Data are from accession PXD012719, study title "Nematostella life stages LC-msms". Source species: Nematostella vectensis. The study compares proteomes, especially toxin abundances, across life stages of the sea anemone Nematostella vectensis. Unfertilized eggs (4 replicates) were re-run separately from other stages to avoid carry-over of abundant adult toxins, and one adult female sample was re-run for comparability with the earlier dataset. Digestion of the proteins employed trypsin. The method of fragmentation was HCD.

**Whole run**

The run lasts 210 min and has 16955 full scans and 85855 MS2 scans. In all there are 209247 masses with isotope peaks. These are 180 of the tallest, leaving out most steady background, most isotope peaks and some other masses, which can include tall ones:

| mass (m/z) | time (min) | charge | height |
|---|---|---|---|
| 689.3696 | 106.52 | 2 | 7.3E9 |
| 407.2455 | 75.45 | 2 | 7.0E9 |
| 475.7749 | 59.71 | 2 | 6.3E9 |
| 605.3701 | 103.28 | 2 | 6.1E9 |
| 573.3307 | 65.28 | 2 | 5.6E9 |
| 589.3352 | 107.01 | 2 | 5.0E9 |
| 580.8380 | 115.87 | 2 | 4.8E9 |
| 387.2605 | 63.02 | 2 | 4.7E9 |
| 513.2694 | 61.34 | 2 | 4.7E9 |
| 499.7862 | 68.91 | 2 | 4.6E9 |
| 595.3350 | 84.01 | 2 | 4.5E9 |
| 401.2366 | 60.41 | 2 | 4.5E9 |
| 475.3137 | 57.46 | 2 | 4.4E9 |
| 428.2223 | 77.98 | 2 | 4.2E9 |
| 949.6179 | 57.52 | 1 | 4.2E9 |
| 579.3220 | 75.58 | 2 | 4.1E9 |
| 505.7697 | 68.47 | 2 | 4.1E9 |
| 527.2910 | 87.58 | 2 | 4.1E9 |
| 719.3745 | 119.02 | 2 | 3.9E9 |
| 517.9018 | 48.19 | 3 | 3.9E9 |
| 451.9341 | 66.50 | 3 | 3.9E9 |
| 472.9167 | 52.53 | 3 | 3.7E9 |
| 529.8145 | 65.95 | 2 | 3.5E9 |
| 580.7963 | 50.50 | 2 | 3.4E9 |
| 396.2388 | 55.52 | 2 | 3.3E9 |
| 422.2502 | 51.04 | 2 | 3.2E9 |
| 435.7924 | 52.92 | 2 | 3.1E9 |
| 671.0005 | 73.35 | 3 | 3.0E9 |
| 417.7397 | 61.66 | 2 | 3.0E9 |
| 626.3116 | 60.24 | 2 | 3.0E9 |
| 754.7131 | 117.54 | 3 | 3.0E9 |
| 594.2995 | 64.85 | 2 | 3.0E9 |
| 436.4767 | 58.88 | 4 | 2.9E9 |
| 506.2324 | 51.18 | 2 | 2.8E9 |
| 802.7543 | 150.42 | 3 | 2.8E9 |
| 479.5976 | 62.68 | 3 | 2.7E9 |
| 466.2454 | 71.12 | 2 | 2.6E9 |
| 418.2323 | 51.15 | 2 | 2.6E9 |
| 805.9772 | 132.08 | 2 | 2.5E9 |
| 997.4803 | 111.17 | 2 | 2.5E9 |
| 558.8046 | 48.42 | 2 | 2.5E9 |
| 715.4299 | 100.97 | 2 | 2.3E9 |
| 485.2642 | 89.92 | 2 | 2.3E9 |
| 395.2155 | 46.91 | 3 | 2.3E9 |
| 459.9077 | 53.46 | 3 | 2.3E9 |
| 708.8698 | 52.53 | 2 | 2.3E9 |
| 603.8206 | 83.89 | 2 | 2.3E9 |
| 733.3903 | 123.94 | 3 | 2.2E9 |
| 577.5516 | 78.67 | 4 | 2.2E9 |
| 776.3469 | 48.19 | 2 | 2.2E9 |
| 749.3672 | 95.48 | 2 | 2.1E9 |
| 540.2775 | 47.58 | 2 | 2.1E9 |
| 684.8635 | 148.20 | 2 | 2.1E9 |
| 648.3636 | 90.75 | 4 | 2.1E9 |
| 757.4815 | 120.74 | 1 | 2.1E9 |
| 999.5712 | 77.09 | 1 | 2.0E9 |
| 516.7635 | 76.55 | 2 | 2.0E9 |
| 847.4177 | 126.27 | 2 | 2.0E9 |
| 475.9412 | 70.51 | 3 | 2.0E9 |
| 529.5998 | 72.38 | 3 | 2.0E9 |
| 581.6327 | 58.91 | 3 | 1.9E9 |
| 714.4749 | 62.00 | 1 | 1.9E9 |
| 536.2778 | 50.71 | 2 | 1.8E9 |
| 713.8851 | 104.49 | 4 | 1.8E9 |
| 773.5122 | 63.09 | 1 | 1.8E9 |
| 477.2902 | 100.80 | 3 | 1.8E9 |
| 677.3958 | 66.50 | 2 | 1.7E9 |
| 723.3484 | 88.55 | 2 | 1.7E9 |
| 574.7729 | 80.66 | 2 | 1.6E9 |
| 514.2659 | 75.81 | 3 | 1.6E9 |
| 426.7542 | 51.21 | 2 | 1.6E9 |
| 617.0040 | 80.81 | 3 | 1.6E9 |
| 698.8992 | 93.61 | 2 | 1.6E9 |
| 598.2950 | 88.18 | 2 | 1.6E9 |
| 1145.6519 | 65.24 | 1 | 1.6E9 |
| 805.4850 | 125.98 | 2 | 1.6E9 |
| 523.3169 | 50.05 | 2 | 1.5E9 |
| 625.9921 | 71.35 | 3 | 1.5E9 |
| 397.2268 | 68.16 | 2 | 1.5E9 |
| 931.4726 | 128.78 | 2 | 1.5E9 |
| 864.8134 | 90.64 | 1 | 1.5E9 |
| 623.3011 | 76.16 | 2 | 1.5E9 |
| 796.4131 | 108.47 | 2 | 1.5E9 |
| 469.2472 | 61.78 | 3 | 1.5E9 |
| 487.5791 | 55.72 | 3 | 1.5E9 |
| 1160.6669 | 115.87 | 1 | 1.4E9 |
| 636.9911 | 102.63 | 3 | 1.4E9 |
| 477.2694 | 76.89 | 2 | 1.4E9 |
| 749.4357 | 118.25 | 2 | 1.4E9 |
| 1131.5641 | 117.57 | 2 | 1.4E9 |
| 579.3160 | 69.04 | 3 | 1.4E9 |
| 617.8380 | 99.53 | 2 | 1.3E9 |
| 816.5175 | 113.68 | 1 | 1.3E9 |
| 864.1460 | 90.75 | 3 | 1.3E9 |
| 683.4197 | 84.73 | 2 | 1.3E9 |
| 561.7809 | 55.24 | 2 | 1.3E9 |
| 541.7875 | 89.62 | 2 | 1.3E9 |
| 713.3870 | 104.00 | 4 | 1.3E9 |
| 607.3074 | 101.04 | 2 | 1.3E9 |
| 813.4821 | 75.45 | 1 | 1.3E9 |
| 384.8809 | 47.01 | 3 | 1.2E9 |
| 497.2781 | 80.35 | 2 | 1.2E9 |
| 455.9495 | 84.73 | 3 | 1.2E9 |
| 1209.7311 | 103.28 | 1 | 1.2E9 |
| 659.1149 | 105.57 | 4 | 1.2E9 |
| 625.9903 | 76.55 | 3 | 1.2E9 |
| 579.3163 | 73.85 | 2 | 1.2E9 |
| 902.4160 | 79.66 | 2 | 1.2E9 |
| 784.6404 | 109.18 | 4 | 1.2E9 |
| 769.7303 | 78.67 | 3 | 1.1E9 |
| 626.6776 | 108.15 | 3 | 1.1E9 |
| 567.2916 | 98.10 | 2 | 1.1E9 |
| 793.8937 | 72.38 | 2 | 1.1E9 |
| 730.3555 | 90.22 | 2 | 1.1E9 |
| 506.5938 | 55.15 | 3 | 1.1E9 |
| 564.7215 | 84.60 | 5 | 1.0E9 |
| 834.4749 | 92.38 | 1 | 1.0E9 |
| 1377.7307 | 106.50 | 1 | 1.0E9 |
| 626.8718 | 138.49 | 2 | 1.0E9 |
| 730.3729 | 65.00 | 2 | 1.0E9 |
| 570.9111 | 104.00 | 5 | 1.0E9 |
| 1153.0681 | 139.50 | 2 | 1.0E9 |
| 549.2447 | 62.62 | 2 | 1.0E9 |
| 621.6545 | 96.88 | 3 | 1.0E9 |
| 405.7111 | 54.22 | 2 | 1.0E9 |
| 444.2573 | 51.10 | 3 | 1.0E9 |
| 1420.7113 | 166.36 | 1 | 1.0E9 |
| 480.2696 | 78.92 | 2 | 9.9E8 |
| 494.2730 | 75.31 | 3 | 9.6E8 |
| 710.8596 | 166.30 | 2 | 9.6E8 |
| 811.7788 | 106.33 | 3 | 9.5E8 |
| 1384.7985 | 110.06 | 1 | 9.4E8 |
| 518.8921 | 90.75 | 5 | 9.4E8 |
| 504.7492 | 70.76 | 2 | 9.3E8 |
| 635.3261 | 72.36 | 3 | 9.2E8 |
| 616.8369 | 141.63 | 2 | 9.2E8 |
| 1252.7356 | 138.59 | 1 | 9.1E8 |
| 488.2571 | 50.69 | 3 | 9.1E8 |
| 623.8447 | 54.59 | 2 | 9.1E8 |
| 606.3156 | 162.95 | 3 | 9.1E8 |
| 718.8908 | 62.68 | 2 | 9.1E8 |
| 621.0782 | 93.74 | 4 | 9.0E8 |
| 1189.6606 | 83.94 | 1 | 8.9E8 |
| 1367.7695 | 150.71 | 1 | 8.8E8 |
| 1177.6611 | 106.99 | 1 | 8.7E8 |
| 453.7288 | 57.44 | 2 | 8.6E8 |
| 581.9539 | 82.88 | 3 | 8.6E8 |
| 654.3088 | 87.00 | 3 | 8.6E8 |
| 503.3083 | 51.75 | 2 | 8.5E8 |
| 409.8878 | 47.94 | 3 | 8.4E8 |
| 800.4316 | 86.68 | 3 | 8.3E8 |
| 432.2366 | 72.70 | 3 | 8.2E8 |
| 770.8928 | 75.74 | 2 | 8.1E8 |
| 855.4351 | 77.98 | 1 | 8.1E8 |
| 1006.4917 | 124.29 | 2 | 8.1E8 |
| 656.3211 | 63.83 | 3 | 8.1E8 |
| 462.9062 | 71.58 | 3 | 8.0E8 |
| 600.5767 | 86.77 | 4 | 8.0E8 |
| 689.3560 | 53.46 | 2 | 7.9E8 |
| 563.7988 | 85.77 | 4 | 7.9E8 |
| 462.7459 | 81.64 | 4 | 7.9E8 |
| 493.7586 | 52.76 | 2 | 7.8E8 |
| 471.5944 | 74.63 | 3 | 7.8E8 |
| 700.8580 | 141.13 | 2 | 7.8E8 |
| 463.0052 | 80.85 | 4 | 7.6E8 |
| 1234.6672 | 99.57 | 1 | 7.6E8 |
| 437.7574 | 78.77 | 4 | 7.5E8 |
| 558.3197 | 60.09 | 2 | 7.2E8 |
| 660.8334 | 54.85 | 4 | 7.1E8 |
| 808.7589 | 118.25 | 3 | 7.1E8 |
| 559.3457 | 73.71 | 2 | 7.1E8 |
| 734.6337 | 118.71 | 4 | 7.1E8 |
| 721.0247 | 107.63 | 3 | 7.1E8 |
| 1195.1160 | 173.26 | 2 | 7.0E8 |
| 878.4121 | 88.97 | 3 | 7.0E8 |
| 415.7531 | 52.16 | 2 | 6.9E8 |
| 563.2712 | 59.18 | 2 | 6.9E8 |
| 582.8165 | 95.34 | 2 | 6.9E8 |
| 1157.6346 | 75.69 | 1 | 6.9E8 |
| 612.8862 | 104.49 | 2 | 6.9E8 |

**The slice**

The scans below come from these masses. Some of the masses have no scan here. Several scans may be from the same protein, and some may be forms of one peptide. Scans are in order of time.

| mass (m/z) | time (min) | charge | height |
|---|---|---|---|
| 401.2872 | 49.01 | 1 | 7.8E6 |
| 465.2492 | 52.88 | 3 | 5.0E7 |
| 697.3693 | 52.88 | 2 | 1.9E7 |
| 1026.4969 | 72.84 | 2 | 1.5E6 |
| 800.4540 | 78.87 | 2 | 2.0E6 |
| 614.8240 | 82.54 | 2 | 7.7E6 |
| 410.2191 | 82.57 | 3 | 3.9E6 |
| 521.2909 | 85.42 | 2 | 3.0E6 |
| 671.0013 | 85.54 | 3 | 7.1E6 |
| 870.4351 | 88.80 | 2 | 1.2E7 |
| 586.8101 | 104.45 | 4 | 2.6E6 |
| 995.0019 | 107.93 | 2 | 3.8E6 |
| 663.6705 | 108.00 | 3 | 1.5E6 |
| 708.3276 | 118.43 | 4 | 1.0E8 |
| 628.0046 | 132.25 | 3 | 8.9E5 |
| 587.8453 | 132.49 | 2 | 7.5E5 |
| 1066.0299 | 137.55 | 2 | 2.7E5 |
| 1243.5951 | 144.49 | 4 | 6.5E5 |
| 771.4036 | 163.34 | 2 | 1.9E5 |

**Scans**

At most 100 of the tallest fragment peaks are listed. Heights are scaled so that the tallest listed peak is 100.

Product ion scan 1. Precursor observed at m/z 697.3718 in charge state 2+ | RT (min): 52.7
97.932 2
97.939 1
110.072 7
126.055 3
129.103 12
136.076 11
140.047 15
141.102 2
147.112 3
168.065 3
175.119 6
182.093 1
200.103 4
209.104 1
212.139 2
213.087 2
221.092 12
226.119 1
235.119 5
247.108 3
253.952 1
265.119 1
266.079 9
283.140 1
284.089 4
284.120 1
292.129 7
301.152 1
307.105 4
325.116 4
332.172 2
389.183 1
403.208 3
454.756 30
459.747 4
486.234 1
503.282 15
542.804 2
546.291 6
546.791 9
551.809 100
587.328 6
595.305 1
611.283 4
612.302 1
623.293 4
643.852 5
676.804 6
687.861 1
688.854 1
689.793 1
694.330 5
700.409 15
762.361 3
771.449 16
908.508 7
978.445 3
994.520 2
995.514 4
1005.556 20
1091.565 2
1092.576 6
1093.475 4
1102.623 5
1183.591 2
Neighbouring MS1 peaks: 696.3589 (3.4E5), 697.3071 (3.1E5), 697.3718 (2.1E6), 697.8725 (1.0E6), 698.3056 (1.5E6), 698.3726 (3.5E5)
Call: YGAPPHAGGGIGLAR [near certain, 99%]
From: Aspartate--tRNA ligase, cytoplasmic (NEMVEDRAFT_v1g205625, A7S265)
Marked peaks:
y(1)	175.119
y(8)	700.409
y(9)	771.449
y(10)	908.508
y(10)^2	454.756
y(11)	1005.556
y(11)^2	503.282
y(12)^2	551.809
y(13)^2	587.328
b(2)	221.092
b(3)	292.129
b(4)	389.183
b(5)	486.234
b(6)	623.293
b(7)	694.330
precursor-NH3^2	688.854
internal-HA	209.104
internal-GAP	226.119
internal-PH	235.119
internal-PPH	332.172
internal-APPH	403.208
imm(H)	110.072
imm(Y)	136.076

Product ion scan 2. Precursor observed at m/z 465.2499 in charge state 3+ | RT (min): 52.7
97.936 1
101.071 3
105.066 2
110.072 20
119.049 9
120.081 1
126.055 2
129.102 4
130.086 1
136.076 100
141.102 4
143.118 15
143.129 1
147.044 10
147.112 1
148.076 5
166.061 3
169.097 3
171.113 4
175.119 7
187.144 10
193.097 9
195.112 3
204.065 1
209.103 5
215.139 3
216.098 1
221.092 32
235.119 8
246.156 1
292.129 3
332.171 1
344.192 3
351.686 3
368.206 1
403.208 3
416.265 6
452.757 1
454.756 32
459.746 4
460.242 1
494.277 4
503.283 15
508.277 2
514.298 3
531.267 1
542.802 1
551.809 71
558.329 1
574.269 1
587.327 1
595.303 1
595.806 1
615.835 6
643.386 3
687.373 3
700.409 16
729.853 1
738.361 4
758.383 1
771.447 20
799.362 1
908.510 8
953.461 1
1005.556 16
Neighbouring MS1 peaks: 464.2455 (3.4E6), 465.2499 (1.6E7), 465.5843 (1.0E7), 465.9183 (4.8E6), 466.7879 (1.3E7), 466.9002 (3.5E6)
The same neutral mass as scan 1, in a different charge state and at about the same time. Recurring here: scan 1's y(8), y(9), y(10), y(10)^2, y(11), y(11)^2, y(12)^2 and y(13)^2.
Call: YGAPPHAGGGIGLAR [near certain, 99%]
From: Aspartate--tRNA ligase, cytoplasmic (NEMVEDRAFT_v1g205625, A7S265)
Marked peaks:
y(1)	175.119
y(2)	246.156
y(4)	416.265
y(7)	643.386
y(8)	700.409
y(9)	771.447
y(10)	908.510
y(10)^2	454.756
y(11)	1005.556
y(11)^2	503.283
y(12)^2	551.809
y(12)^3	368.206
y(13)^2	587.327
y(14)^2	615.835
b(2)	221.092
b(3)	292.129
a(2)	193.097
internal-AP-CO	141.102
internal-GI-CO	143.118
internal-AP	169.097
internal-GI	171.113
internal-PP	195.112
internal-HA	209.103
internal-PH	235.119
internal-PPH	332.171
internal-APPH	403.208
imm(H)	110.072
imm(Y)	136.076

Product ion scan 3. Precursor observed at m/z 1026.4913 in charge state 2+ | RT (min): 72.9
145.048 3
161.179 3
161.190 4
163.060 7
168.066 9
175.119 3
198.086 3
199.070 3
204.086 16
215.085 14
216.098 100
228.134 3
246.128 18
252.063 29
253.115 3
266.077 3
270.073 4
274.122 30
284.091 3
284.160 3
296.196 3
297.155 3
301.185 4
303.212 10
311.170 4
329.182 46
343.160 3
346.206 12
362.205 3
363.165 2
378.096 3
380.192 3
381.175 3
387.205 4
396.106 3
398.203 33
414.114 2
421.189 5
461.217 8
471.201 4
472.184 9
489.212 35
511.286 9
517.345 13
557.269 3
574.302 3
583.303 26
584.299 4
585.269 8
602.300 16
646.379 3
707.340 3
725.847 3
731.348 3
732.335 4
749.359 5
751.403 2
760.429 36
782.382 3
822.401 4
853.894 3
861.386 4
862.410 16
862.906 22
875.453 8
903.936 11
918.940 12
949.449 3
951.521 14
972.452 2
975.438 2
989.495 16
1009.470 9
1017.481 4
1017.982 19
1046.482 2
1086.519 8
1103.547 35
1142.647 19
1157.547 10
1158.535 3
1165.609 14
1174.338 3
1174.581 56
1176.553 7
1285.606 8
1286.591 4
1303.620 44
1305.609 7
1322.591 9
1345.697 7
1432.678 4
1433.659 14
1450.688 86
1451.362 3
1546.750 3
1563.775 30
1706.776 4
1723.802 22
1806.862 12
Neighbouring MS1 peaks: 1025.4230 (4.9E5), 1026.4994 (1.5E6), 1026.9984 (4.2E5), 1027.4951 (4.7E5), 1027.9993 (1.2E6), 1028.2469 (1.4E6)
Call: TNIC[Carbamidomethyl]IFEANNDNETLRK [near certain, 99%]
From: W2 domain-containing protein (NEMVEDRAFT_v1g241916, A7S047)
Marked peaks:
y(2)	303.212
y(4)	517.345
y(5)	646.379
y(6)	760.429
y(7)	875.453
y(8)	989.495
y(9)	1103.547
y(10)	1174.581
y(11)	1303.620
y(12)	1450.688
y(12)^2	725.847
y(13)	1563.775
y(13)^2	782.382
y(14)	1723.802
y(14)^2	862.410
y(15)^2	918.940
b(2)	216.098
b(3)	329.182
b(4)	489.212
b(5)	602.300
b(6)	749.359
b(8)	949.449
y(9)-NH3	1086.519
y(10)-NH3	1157.547
y(11)-H2O	1285.606
y(11)-NH3	1286.591
y(12)-H2O	1432.678
y(12)-NH3	1433.659
y(13)-NH3	1546.750
y(14)-NH3	1706.776
y(14)-NH3^2	853.894
b(2)-H2O	198.086
b(2)-NH3	199.070
b(3)-H2O	311.170
b(4)-H2O	471.201
b(4)-NH3	472.184
b(5)-NH3	585.269
b(6)-H2O	731.348
b(6)-NH3	732.335
b(7)-NH3	861.386
a(3)	301.185
a(4)	461.217
a(5)	574.302
precursor-H2O^2	1017.481
precursor-NH3^2	1017.982
internal-NI	228.134
internal-IC[Carbamidomethyl]-CO	246.128
internal-IC[Carbamidomethyl]	274.122
internal-IC[Carbamidomethyl]I	387.205
internal-C[Carbamidomethyl]IF	421.189
y(14)^2 iso1	862.906

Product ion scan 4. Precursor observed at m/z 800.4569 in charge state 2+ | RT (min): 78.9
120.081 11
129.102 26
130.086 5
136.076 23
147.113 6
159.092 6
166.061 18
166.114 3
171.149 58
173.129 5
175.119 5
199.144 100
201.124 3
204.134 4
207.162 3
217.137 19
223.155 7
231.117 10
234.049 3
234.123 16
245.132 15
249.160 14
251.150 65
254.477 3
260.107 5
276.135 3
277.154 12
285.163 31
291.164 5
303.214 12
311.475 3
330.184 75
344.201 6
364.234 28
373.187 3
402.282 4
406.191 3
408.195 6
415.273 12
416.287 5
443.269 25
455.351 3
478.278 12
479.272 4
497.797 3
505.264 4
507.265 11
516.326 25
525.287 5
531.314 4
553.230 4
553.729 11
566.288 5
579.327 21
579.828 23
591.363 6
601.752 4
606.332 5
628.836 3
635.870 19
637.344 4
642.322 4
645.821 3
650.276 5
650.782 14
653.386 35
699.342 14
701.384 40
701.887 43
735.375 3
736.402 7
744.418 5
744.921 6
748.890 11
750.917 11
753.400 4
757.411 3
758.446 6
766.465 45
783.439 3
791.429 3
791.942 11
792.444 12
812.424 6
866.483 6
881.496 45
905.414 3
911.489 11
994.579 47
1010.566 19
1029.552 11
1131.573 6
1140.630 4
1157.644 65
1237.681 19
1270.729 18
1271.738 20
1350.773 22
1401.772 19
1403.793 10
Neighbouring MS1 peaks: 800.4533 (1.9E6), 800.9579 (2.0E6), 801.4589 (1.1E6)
Call: VVMLYLDLHNVRK [near certain, 99%]
From: Aspartate--tRNA ligase, cytoplasmic (NEMVEDRAFT_v1g205625, A7S265)
Marked peaks:
y(1)	147.113
y(2)	303.214
y(3)	402.282
y(4)	516.326
y(5)	653.386
y(6)	766.465
y(7)	881.496
y(8)	994.579
y(8)^2	497.797
y(9)	1157.644
y(9)^2	579.327
y(10)	1270.729
y(10)^2	635.870
y(11)	1401.772
y(11)^2	701.384
y(12)^2	750.917
b(2)	199.144
b(3)	330.184
b(4)	443.269
b(5)	606.332
y(1)-H2O	129.102
y(1)-NH3	130.086
y(9)-NH3	1140.630
a(2)	171.149
a(4)	415.273
precursor-NH3^2	791.942
internal-ML-CO	217.137
internal-LH-CO	223.155
internal-VM	231.117
internal-ML	245.132
internal-LY-CO	249.160
internal-LH	251.150
internal-LY	277.154
internal-VML	344.201
internal-MLY	408.195
internal-LYLD	505.264
internal-VMLY	507.265
imm(Y)	136.076
y(9)^2 iso1	579.828
y(11)^2 iso1	701.887
precursor-NH3^2 iso1	792.444
y(10) iso1	1271.738

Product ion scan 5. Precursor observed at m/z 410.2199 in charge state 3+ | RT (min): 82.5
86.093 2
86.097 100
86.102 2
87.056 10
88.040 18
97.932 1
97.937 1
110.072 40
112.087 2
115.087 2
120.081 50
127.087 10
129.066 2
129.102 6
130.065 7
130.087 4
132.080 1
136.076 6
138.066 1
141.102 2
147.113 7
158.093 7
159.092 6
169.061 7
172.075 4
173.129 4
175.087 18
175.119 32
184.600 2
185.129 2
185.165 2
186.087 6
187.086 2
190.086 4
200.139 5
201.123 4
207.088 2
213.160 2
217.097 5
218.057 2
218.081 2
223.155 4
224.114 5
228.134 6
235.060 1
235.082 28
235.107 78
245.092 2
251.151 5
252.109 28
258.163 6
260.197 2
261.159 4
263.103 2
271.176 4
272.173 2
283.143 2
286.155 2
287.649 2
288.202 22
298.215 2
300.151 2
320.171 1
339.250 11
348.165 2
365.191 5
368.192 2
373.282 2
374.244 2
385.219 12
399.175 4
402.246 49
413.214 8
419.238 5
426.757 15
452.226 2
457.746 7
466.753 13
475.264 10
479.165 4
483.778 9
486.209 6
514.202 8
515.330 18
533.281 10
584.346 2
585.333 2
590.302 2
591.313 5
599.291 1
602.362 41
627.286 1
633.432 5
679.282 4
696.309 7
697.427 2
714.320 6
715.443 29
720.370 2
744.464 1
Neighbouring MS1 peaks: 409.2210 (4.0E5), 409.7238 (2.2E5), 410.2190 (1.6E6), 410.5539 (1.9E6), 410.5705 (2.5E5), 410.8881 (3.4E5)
Call: DFNHLSLNLR [near certain, 99%]
From: W2 domain-containing protein (NEMVEDRAFT_v1g241916, A7S047)
Marked peaks:
y(1)	175.119
y(2)	288.202
y(3)	402.246
y(4)	515.330
y(5)	602.362
y(6)	715.443
y(7)^2	426.757
y(8)^2	483.778
b(2)	263.103
b(4)	514.202
b(5)	627.286
b(6)	714.320
y(1)-NH3	158.093
y(2)-NH3	271.176
y(3)-NH3	385.219
y(5)-H2O	584.346
y(5)-NH3	585.333
y(8)-NH3^2	475.264
b(2)-H2O	245.092
b(6)-H2O	696.309
a(1)	88.040
a(2)	235.107
a(4)	486.209
a(5)	599.291
internal-LS-CO	173.129
internal-LN-CO	200.139
internal-LS	201.123
internal-HL-CO	223.155
internal-NH-CO	224.114
internal-LN	228.134
internal-HL	251.151
internal-NH	252.109
internal-NHL	365.191
internal-FNH	399.175
internal-NHLS	452.226
imm(L/I)	86.097
imm(N)	87.056
imm(H)	110.072
imm(R-NH3)	112.087
imm(F)	120.081

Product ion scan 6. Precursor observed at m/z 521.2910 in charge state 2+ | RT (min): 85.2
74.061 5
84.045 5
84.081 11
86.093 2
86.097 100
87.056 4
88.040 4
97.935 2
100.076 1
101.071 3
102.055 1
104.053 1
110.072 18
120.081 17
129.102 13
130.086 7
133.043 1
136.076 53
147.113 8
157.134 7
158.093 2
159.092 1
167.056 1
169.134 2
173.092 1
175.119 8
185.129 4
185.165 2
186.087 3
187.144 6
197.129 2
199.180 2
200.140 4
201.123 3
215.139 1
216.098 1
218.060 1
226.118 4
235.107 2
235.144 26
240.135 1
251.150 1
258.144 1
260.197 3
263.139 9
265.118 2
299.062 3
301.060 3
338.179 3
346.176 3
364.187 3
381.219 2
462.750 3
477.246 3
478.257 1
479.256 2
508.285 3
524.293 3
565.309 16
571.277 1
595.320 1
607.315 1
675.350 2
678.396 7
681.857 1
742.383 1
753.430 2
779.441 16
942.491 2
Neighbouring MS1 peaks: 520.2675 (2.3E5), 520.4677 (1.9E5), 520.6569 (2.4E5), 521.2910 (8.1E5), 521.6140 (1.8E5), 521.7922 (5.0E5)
Call: VYTIGSVFR [near certain, 99%]
From: Aspartate--tRNA ligase, cytoplasmic (NEMVEDRAFT_v1g205625, A7S265)
Marked peaks:
y(1)	175.119
y(4)	508.285
y(5)	565.309
y(6)	678.396
y(7)	779.441
b(2)	263.139
b(3)	364.187
y(1)-NH3	158.093
y(7)-H2O^2	381.219
y(8)-H2O^2	462.750
b(3)-H2O	346.176
a(2)	235.144
internal-TI-CO	187.144
internal-TI-H2O	197.129
internal-TI	215.139
internal-IGS-H2O	240.135
internal-IGS	258.144
internal-YT	265.118
imm(T)	74.061
imm(L/I)	86.097
imm(F)	120.081
imm(Y)	136.076

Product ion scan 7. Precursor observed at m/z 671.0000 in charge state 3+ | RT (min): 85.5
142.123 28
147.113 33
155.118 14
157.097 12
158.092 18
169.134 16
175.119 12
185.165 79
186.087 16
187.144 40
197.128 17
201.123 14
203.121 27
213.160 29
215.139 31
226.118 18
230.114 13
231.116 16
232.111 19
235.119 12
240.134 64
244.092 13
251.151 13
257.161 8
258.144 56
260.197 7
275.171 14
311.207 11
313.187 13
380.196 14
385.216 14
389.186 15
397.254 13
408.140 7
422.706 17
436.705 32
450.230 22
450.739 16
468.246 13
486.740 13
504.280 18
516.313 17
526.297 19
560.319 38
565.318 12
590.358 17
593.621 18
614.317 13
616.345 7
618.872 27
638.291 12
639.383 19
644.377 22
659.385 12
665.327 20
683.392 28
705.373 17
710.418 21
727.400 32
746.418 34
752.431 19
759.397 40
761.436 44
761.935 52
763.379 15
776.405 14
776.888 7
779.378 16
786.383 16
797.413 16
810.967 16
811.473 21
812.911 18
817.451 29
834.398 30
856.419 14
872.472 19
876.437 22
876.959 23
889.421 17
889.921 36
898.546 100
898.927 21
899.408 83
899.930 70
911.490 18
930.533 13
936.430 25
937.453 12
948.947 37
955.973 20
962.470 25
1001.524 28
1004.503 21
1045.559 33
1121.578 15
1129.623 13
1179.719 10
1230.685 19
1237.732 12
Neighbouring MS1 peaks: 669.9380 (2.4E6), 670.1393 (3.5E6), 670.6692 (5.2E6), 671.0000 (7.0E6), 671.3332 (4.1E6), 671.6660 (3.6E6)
Call: LTQDEYMKEIDQLQQK via the M+1 peak [very likely, 90%]
From: RNA helicase (NEMVEDRAFT_v1g95706, A7RWA7)
Marked peaks:
y(1)	147.113
y(2)	275.171
y(4)	516.313
y(5)	644.377
y(6)	759.397
y(7)	872.472
y(8)	1001.524
y(9)	1129.623
y(9)^2	565.318
y(12)^2	776.888
y(13)^2	834.398
y(15)^2	948.947
b(2)	215.139
y(2)-H2O	257.161
y(2)-NH3	258.144
y(3)-H2O	385.216
y(14)-H2O^2	889.421
y(14)-NH3^2	889.921
b(2)-H2O	197.128
a(2)	187.144
internal-MKE	389.186
internal-DEY	408.140

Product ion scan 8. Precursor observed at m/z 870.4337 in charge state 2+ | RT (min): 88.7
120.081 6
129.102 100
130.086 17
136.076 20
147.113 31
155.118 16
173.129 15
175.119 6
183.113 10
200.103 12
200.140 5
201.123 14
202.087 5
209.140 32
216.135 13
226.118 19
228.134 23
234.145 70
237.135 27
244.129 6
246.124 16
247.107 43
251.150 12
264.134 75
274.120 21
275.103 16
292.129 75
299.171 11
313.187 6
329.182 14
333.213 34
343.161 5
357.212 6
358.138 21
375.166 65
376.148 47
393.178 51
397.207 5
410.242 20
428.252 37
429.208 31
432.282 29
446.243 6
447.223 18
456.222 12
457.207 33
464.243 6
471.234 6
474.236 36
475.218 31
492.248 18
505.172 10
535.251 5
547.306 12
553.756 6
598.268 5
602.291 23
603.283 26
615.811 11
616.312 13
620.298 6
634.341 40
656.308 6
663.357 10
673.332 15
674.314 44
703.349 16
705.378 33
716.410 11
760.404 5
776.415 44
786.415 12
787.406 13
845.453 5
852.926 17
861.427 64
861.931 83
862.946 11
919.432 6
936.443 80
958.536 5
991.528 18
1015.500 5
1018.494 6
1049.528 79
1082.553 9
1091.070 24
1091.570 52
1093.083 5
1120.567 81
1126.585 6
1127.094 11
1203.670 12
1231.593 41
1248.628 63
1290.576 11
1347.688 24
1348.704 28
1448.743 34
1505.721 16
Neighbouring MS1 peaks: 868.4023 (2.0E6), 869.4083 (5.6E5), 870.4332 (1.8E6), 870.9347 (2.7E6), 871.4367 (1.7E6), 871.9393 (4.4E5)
Call: QYTVQALC[Carbamidomethyl]AASDVVSK [near certain, 99%]
From: Aspartate--tRNA ligase, cytoplasmic (NEMVEDRAFT_v1g205625, A7S265)
Marked peaks:
y(1)	147.113
y(2)	234.145
y(3)	333.213
y(4)	432.282
y(5)	547.306
y(6)	634.341
y(7)	705.378
y(8)	776.415
y(9)	936.443
y(10)	1049.528
y(11)	1120.567
y(12)	1248.628
y(13)	1347.688
y(14)	1448.743
b(2)	292.129
b(3)	393.178
b(4)	492.248
y(1)-H2O	129.102
y(1)-NH3	130.086
y(2)-H2O	216.135
y(12)-NH3	1231.593
y(12)-H2O^2	615.811
b(2)-H2O	274.120
b(2)-NH3	275.103
b(3)-H2O	375.166
b(3)-NH3	376.148
b(4)-H2O	474.236
b(4)-NH3	475.218
b(5)-H2O	602.291
b(5)-NH3	603.283
b(6)-H2O	673.332
b(6)-NH3	674.314
b(7)-H2O	786.415
b(7)-NH3	787.406
b(12)-H2O	1290.576
a(2)	264.134
precursor-H2O^2	861.427
precursor-NH3^2	861.931
internal-TV-CO	173.129
internal-TV-H2O	183.113
internal-QA	200.103
internal-VQ-CO	200.140
internal-TV	201.123
internal-VQ	228.134
internal-VQA	299.171
internal-QAL	313.187
internal-TVQ	329.182
imm(Y)	136.076
y(12)-H2O^2 iso1	616.312

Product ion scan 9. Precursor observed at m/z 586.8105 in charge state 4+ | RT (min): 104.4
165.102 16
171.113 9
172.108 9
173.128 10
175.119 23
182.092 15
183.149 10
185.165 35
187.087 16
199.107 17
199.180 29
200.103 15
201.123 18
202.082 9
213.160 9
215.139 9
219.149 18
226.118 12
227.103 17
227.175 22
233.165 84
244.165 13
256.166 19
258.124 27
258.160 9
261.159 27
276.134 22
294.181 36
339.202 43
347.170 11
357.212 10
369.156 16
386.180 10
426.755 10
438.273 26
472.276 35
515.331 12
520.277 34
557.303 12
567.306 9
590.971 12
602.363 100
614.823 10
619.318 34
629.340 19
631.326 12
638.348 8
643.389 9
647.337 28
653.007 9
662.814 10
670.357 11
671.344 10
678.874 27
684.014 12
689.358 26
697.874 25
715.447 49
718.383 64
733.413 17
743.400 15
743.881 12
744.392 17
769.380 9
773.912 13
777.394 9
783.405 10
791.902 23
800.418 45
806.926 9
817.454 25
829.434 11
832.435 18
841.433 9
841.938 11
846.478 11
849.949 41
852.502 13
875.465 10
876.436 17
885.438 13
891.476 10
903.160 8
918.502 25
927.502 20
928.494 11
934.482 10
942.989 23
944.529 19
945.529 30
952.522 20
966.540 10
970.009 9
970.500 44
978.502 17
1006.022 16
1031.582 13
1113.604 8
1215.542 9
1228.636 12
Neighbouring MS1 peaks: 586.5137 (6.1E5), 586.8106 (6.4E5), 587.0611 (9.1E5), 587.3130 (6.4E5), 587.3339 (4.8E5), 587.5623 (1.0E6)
Compared with scan 5, this peptide measures about 1115.58 Da heavier. The peaks in common include that scan's y(1), y(4), y(5), y(6) and y(7)^2.
Call: LFQAWVNEKDFNHLSLNLR [near certain, 99%]
From: W2 domain-containing protein (NEMVEDRAFT_v1g241916, A7S047)
Marked peaks:
y(1)	175.119
y(4)	515.331
y(5)	602.363
y(6)	715.447
y(7)	852.502
y(7)^2	426.755
y(8)	966.540
y(9)	1113.604
y(9)^2	557.303
y(10)	1228.636
y(10)^2	614.823
y(11)^2	678.874
y(12)^2	743.400
y(13)^2	800.418
y(14)^2	849.949
y(15)^2	942.989
y(16)^2	978.502
y(18)^3	744.392
b(2)	261.159
y(11)-NH3^2	670.357
y(13)-NH3^2	791.902
y(15)-NH3^2	934.482
y(16)-NH3^2	970.009
b(7)-H2O	841.433
a(2)	233.165
internal-FQA	347.170
internal-QAW	386.180

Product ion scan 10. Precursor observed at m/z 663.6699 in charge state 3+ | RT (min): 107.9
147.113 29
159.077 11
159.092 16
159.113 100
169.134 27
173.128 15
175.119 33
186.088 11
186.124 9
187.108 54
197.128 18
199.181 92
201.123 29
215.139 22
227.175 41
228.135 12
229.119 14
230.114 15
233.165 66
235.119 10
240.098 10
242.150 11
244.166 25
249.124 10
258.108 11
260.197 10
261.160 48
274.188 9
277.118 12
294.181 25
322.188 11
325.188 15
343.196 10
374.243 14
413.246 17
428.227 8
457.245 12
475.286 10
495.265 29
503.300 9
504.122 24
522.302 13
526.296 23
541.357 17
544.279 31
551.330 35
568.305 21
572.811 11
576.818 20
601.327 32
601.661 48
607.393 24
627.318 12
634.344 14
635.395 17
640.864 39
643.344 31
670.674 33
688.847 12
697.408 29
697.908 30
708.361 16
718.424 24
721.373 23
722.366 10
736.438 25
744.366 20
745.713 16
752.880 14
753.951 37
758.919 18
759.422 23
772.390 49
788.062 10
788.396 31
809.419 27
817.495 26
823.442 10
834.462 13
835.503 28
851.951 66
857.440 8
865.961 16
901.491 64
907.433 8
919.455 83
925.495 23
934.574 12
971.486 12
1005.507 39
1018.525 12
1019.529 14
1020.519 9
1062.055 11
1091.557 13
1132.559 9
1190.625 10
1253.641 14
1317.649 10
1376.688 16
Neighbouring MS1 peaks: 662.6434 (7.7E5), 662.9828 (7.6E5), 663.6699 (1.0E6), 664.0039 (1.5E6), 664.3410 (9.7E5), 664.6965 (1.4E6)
Call: IISAASEGGANVFEVSYFK [near certain, 99%]
From: Aspartate--tRNA ligase, cytoplasmic (NEMVEDRAFT_v1g205625, A7S265)
Marked peaks:
y(1)	147.113
y(2)	294.181
y(3)	457.245
y(4)	544.279
y(5)	643.344
y(6)	772.390
y(7)	919.455
y(8)	1018.525
y(9)	1132.559
y(12)	1317.649
b(2)	227.175
b(10)	857.440
b(11)	971.486
a(2)	199.181
y(8) iso1	1019.529

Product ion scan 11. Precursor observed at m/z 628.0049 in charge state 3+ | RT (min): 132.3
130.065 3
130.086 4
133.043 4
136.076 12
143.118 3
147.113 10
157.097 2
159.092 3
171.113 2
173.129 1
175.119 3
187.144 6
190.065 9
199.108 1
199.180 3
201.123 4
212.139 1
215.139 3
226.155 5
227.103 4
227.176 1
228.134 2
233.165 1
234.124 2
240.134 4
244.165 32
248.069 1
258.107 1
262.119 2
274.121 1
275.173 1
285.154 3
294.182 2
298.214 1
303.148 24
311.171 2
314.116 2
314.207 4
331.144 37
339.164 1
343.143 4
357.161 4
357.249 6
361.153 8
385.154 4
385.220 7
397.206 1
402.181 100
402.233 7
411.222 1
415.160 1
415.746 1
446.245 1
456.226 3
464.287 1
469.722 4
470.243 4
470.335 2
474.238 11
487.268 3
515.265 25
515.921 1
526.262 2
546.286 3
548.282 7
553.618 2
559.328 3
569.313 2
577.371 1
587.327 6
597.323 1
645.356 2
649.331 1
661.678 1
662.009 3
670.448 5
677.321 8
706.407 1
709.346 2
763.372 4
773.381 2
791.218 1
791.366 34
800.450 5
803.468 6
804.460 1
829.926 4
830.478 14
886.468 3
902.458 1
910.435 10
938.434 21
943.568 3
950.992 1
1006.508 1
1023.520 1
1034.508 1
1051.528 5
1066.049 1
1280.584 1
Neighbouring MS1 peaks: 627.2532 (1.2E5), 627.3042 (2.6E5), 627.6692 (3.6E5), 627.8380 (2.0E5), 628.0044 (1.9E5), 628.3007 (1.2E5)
Call: RIDYENFLC[Carbamidomethyl]SLLIPK via the M+1 peak [near certain, 99%]
From: NADH dehydrogenase (ubiquinone) complex I, assembly factor 6 (NEMVEDRAFT_v1g122732, A7SLG0)
Marked peaks:
y(1)	147.113
y(2)	244.165
y(3)	357.249
y(4)	470.335
y(6)	670.448
y(7)	830.478
y(7)^2	415.746
y(8)	943.568
b(3)	385.220
b(4)	548.282
b(5)	677.321
b(5)^2	339.164
b(6)	791.366
b(7)	938.434
b(7)^2	469.722
b(8)	1051.528
b(8)^2	526.262
y(1)-NH3	130.086
y(2)-H2O	226.155
b(10)-H2O	1280.584
a(5)	649.331
a(6)	763.372
a(7)	910.435
a(8)	1023.520
internal-SLL	314.207
internal-LC[Carbamidomethyl]S-H2O	343.143
internal-LC[Carbamidomethyl]S	361.153
internal-LC[Carbamidomethyl]SL	474.238
imm(C(cam))	133.043
imm(Y)	136.076

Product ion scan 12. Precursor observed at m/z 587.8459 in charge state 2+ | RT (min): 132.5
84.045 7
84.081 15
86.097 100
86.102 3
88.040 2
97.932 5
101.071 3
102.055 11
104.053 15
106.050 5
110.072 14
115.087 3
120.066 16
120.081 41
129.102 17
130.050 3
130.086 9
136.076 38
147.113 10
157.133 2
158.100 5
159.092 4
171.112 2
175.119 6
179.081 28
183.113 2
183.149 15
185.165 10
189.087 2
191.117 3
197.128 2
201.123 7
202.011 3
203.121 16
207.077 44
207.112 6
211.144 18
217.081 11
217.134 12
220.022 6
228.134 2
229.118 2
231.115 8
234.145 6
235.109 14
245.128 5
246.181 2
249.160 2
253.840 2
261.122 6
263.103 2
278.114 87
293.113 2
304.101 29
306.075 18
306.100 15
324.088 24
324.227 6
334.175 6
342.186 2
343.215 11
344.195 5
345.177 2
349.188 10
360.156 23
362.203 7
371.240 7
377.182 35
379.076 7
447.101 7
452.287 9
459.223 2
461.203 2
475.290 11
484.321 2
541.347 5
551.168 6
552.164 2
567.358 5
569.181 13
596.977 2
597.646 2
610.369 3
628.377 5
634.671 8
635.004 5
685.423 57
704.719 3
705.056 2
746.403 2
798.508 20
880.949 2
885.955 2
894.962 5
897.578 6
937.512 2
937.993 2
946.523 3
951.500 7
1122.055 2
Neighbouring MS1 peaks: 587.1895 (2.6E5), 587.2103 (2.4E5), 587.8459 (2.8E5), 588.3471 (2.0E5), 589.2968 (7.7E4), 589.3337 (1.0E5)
Call: [Carbamyl]-YAVLPLLQSK [very likely, 90%]
From: Aspartate--tRNA ligase, cytoplasmic (NEMVEDRAFT_v1g205625, A7S265)
Marked peaks:
y(1)	147.113
y(2)	234.145
y(3)	362.203
y(4)	475.290
y(6)	685.423
y(6)^2	343.215
y(7)	798.508
y(8)	897.578
b(1)	207.077
b(2)	278.114
b(3)	377.182
y(1)-H2O	129.102
y(1)-NH3	130.086
y(3)-H2O	344.195
y(3)-NH3	345.177
a(1)	179.081
a(3)	349.188
internal-AV	171.112
internal-LP-CO	183.149
internal-LP	211.144
internal-LPL	324.227
internal-PLLQ	452.287
imm(Q-NH3)	84.045
imm(K-NH3)	84.081
imm(L/I)	86.097
imm(Q)	101.071
imm(Y)	136.076

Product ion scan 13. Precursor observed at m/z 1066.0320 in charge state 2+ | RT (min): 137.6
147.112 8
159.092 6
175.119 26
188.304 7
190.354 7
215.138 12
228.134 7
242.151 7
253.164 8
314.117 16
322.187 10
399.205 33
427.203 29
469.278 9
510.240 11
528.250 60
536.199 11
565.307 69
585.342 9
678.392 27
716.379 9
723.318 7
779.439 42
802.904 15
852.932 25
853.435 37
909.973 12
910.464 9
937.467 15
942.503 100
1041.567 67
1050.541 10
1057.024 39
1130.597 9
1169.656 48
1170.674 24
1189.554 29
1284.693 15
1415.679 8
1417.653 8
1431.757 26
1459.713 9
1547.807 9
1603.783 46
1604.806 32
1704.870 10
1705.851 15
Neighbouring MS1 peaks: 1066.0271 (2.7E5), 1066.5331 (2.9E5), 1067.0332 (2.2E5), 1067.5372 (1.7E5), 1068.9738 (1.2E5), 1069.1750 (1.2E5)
Compared with scan 6, the neutral mass is about 1089.48 Da heavier. Recurring here: that scan's y(1), y(5), y(6) and y(7).
Call: [Gln->pyro-Glu]-QMALTGDFDKVYTIGSVFR [near certain, 99%]
From: Aspartate--tRNA ligase, cytoplasmic (NEMVEDRAFT_v1g205625, A7S265)
Marked peaks:
y(1)	175.119
y(2)	322.187
y(5)	565.307
y(6)	678.392
y(7)	779.439
y(8)	942.503
y(9)	1041.567
y(10)	1169.656
y(10)^2	585.342
y(11)	1284.693
y(12)	1431.757
y(12)^2	716.379
y(15)	1704.870
y(15)^2	852.932
b(3)	314.117
b(4)	427.203
b(5)	528.250
b(11)	1189.554
b(5)-H2O	510.240
a(4)	399.205
precursor-H2O^2	1057.024
internal-LT	215.138
y(15)^2 iso1	853.435

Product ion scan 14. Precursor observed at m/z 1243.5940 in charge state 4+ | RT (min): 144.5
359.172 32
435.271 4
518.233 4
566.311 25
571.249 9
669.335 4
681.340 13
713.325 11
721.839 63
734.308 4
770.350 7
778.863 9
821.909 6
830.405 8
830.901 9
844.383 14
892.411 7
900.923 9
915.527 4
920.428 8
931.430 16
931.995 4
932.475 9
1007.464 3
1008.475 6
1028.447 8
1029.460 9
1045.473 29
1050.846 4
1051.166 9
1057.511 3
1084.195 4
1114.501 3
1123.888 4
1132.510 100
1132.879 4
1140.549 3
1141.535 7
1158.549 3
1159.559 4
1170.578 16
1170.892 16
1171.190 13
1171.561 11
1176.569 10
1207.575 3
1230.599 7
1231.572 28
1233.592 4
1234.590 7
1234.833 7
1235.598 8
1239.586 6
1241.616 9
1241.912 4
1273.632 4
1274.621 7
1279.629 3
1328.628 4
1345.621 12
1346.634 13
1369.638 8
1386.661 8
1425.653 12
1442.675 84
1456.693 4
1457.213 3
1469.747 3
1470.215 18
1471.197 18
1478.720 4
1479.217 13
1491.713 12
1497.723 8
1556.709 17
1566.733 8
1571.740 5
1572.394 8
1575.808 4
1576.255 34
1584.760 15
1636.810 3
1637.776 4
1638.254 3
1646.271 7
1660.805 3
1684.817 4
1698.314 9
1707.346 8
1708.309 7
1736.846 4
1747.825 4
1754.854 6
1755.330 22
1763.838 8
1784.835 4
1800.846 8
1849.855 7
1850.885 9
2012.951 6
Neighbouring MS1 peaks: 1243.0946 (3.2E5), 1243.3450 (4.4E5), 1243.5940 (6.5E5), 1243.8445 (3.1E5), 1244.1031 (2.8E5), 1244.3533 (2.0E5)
Call: QKYDTDFFILDKYPLC[Carbamidomethyl]IRPFYTMPDPFNPNVSNSYDMFIR via the M+3 peak [very likely, 90%]
From: Aspartate--tRNA ligase, cytoplasmic (NEMVEDRAFT_v1g205625, A7S265)
Marked peaks:
y(3)	435.271
y(4)	566.311
y(5)	681.340
y(7)	931.430
y(9)	1132.510
y(10)	1231.572
y(11)	1345.621
y(12)	1442.675
y(12)^2	721.839
y(13)	1556.709
y(13)^2	778.863
y(15)	1800.846
y(15)^2	900.923
y(17)	2012.951
y(27)^2	1646.271
b(8)	1045.473
b(9)	1158.549
b(11)	1386.661
b(23)^2	1478.720
b(25)^2	1584.760
b(28)^2	1763.838
b(31)^3	1279.629
b(33)^3	1346.634
y(9)-H2O	1114.501
y(12)-NH3	1425.653
y(12)-NH3^2	713.325
y(13)-NH3^2	770.350
y(15)-NH3^2	892.411
y(27)-NH3^2	1637.776
b(4)-NH3	518.233
b(6)-NH3	734.308
b(8)-NH3	1028.447
b(9)-H2O	1140.549
b(9)-NH3	1141.535
b(11)-NH3	1369.638
b(12)-NH3	1497.723
b(13)-NH3	1660.805
b(13)-H2O^2	830.405
b(13)-NH3^2	830.901
b(23)-NH3^2	1470.215
b(25)-NH3^2	1576.255
b(27)-NH3^2	1698.314
b(28)-H2O^2	1754.854
b(28)-NH3^2	1755.330
internal-PFN	359.172
internal-PDPFN	571.249
internal-PFNPNV	669.335
b(9) iso1	1159.559
b(23)^2 iso1	1479.217

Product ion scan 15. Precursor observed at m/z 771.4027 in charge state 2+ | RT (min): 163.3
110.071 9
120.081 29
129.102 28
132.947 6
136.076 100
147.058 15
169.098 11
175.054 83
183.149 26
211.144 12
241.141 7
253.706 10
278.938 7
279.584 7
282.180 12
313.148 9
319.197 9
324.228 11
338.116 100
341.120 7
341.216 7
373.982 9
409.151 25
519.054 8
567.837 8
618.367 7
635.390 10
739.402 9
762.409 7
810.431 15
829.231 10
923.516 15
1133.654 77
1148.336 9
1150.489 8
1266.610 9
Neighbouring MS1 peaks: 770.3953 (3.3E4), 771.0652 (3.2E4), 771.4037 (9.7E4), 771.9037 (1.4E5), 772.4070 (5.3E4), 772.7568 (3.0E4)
Call: [Carbamyl]-MYAPLLAAFTTTAK [very likely, 90%]
From: W2 domain-containing protein (NEMVEDRAFT_v1g241916, A7S047)
Marked peaks:
y(3)	319.197
y(7)	739.402
y(8)	810.431
y(9)	923.516
y(11)	1133.654
b(1)	175.054
b(2)	338.116
b(3)	409.151
y(1)-H2O	129.102
a(1)	147.058
internal-AP	169.098
internal-PL-CO	183.149
internal-PL	211.144
internal-APL	282.180
internal-PLL	324.228
imm(F)	120.081
imm(Y)	136.076

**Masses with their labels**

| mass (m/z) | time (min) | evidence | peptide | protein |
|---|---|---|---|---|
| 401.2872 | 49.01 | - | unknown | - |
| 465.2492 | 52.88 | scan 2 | YGAPPHAGGGIGLAR | Aspartate--tRNA ligase, cytoplasmic (A7S265) |
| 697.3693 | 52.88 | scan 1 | YGAPPHAGGGIGLAR | Aspartate--tRNA ligase, cytoplasmic (A7S265) |
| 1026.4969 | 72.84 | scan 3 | TNIC[Carbamidomethyl]IFEANNDNETLRK | W2 domain-containing protein (A7S047) |
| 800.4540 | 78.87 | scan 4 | VVMLYLDLHNVRK | Aspartate--tRNA ligase, cytoplasmic (A7S265) |
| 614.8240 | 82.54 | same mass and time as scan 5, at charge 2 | DFNHLSLNLR | W2 domain-containing protein (A7S047) |
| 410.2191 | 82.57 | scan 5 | DFNHLSLNLR | W2 domain-containing protein (A7S047) |
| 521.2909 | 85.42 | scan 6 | VYTIGSVFR | Aspartate--tRNA ligase, cytoplasmic (A7S265) |
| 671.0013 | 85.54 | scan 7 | LTQDEYMKEIDQLQQK via the M+1 peak | RNA helicase (A7RWA7) |
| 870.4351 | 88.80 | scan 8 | QYTVQALC[Carbamidomethyl]AASDVVSK | Aspartate--tRNA ligase, cytoplasmic (A7S265) |
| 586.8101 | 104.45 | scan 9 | LFQAWVNEKDFNHLSLNLR | W2 domain-containing protein (A7S047) |
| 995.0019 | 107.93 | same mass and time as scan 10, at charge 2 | IISAASEGGANVFEVSYFK | Aspartate--tRNA ligase, cytoplasmic (A7S265) |
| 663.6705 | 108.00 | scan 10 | IISAASEGGANVFEVSYFK | Aspartate--tRNA ligase, cytoplasmic (A7S265) |
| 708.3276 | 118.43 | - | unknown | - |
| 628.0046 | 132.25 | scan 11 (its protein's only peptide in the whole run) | RIDYENFLC[Carbamidomethyl]SLLIPK via the M+1 peak | NADH dehydrogenase (ubiquinone) complex I, assembly factor 6 (A7SLG0) (rests on one peptide) |
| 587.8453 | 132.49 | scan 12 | [Carbamyl]-YAVLPLLQSK | Aspartate--tRNA ligase, cytoplasmic (A7S265) |
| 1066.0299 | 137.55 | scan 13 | [Gln->pyro-Glu]-QMALTGDFDKVYTIGSVFR | Aspartate--tRNA ligase, cytoplasmic (A7S265) |
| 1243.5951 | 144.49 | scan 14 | QKYDTDFFILDKYPLC[Carbamidomethyl]IRPFYTMPDPFNPNVSNSYDMFIR via the M+3 peak | Aspartate--tRNA ligase, cytoplasmic (A7S265) |
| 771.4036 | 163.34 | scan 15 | [Carbamyl]-MYAPLLAAFTTTAK | W2 domain-containing protein (A7S047) |

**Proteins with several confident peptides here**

- Scans 1, 2, 4, 6, 8, 10, 12, 13 and 14: 8 peptides of Aspartate--tRNA ligase, cytoplasmic (NEMVEDRAFT_v1g205625, A7S265). These scans cover residues 38-47, 93-108, 228-246, 260-278, 387-426 and 466-493 of its 506 residues.
- Scans 3, 5, 9 and 15: 4 peptides of W2 domain-containing protein (NEMVEDRAFT_v1g241916, A7S047). These scans cover residues 100-116, 196-214 and 330-343 of its 428 residues.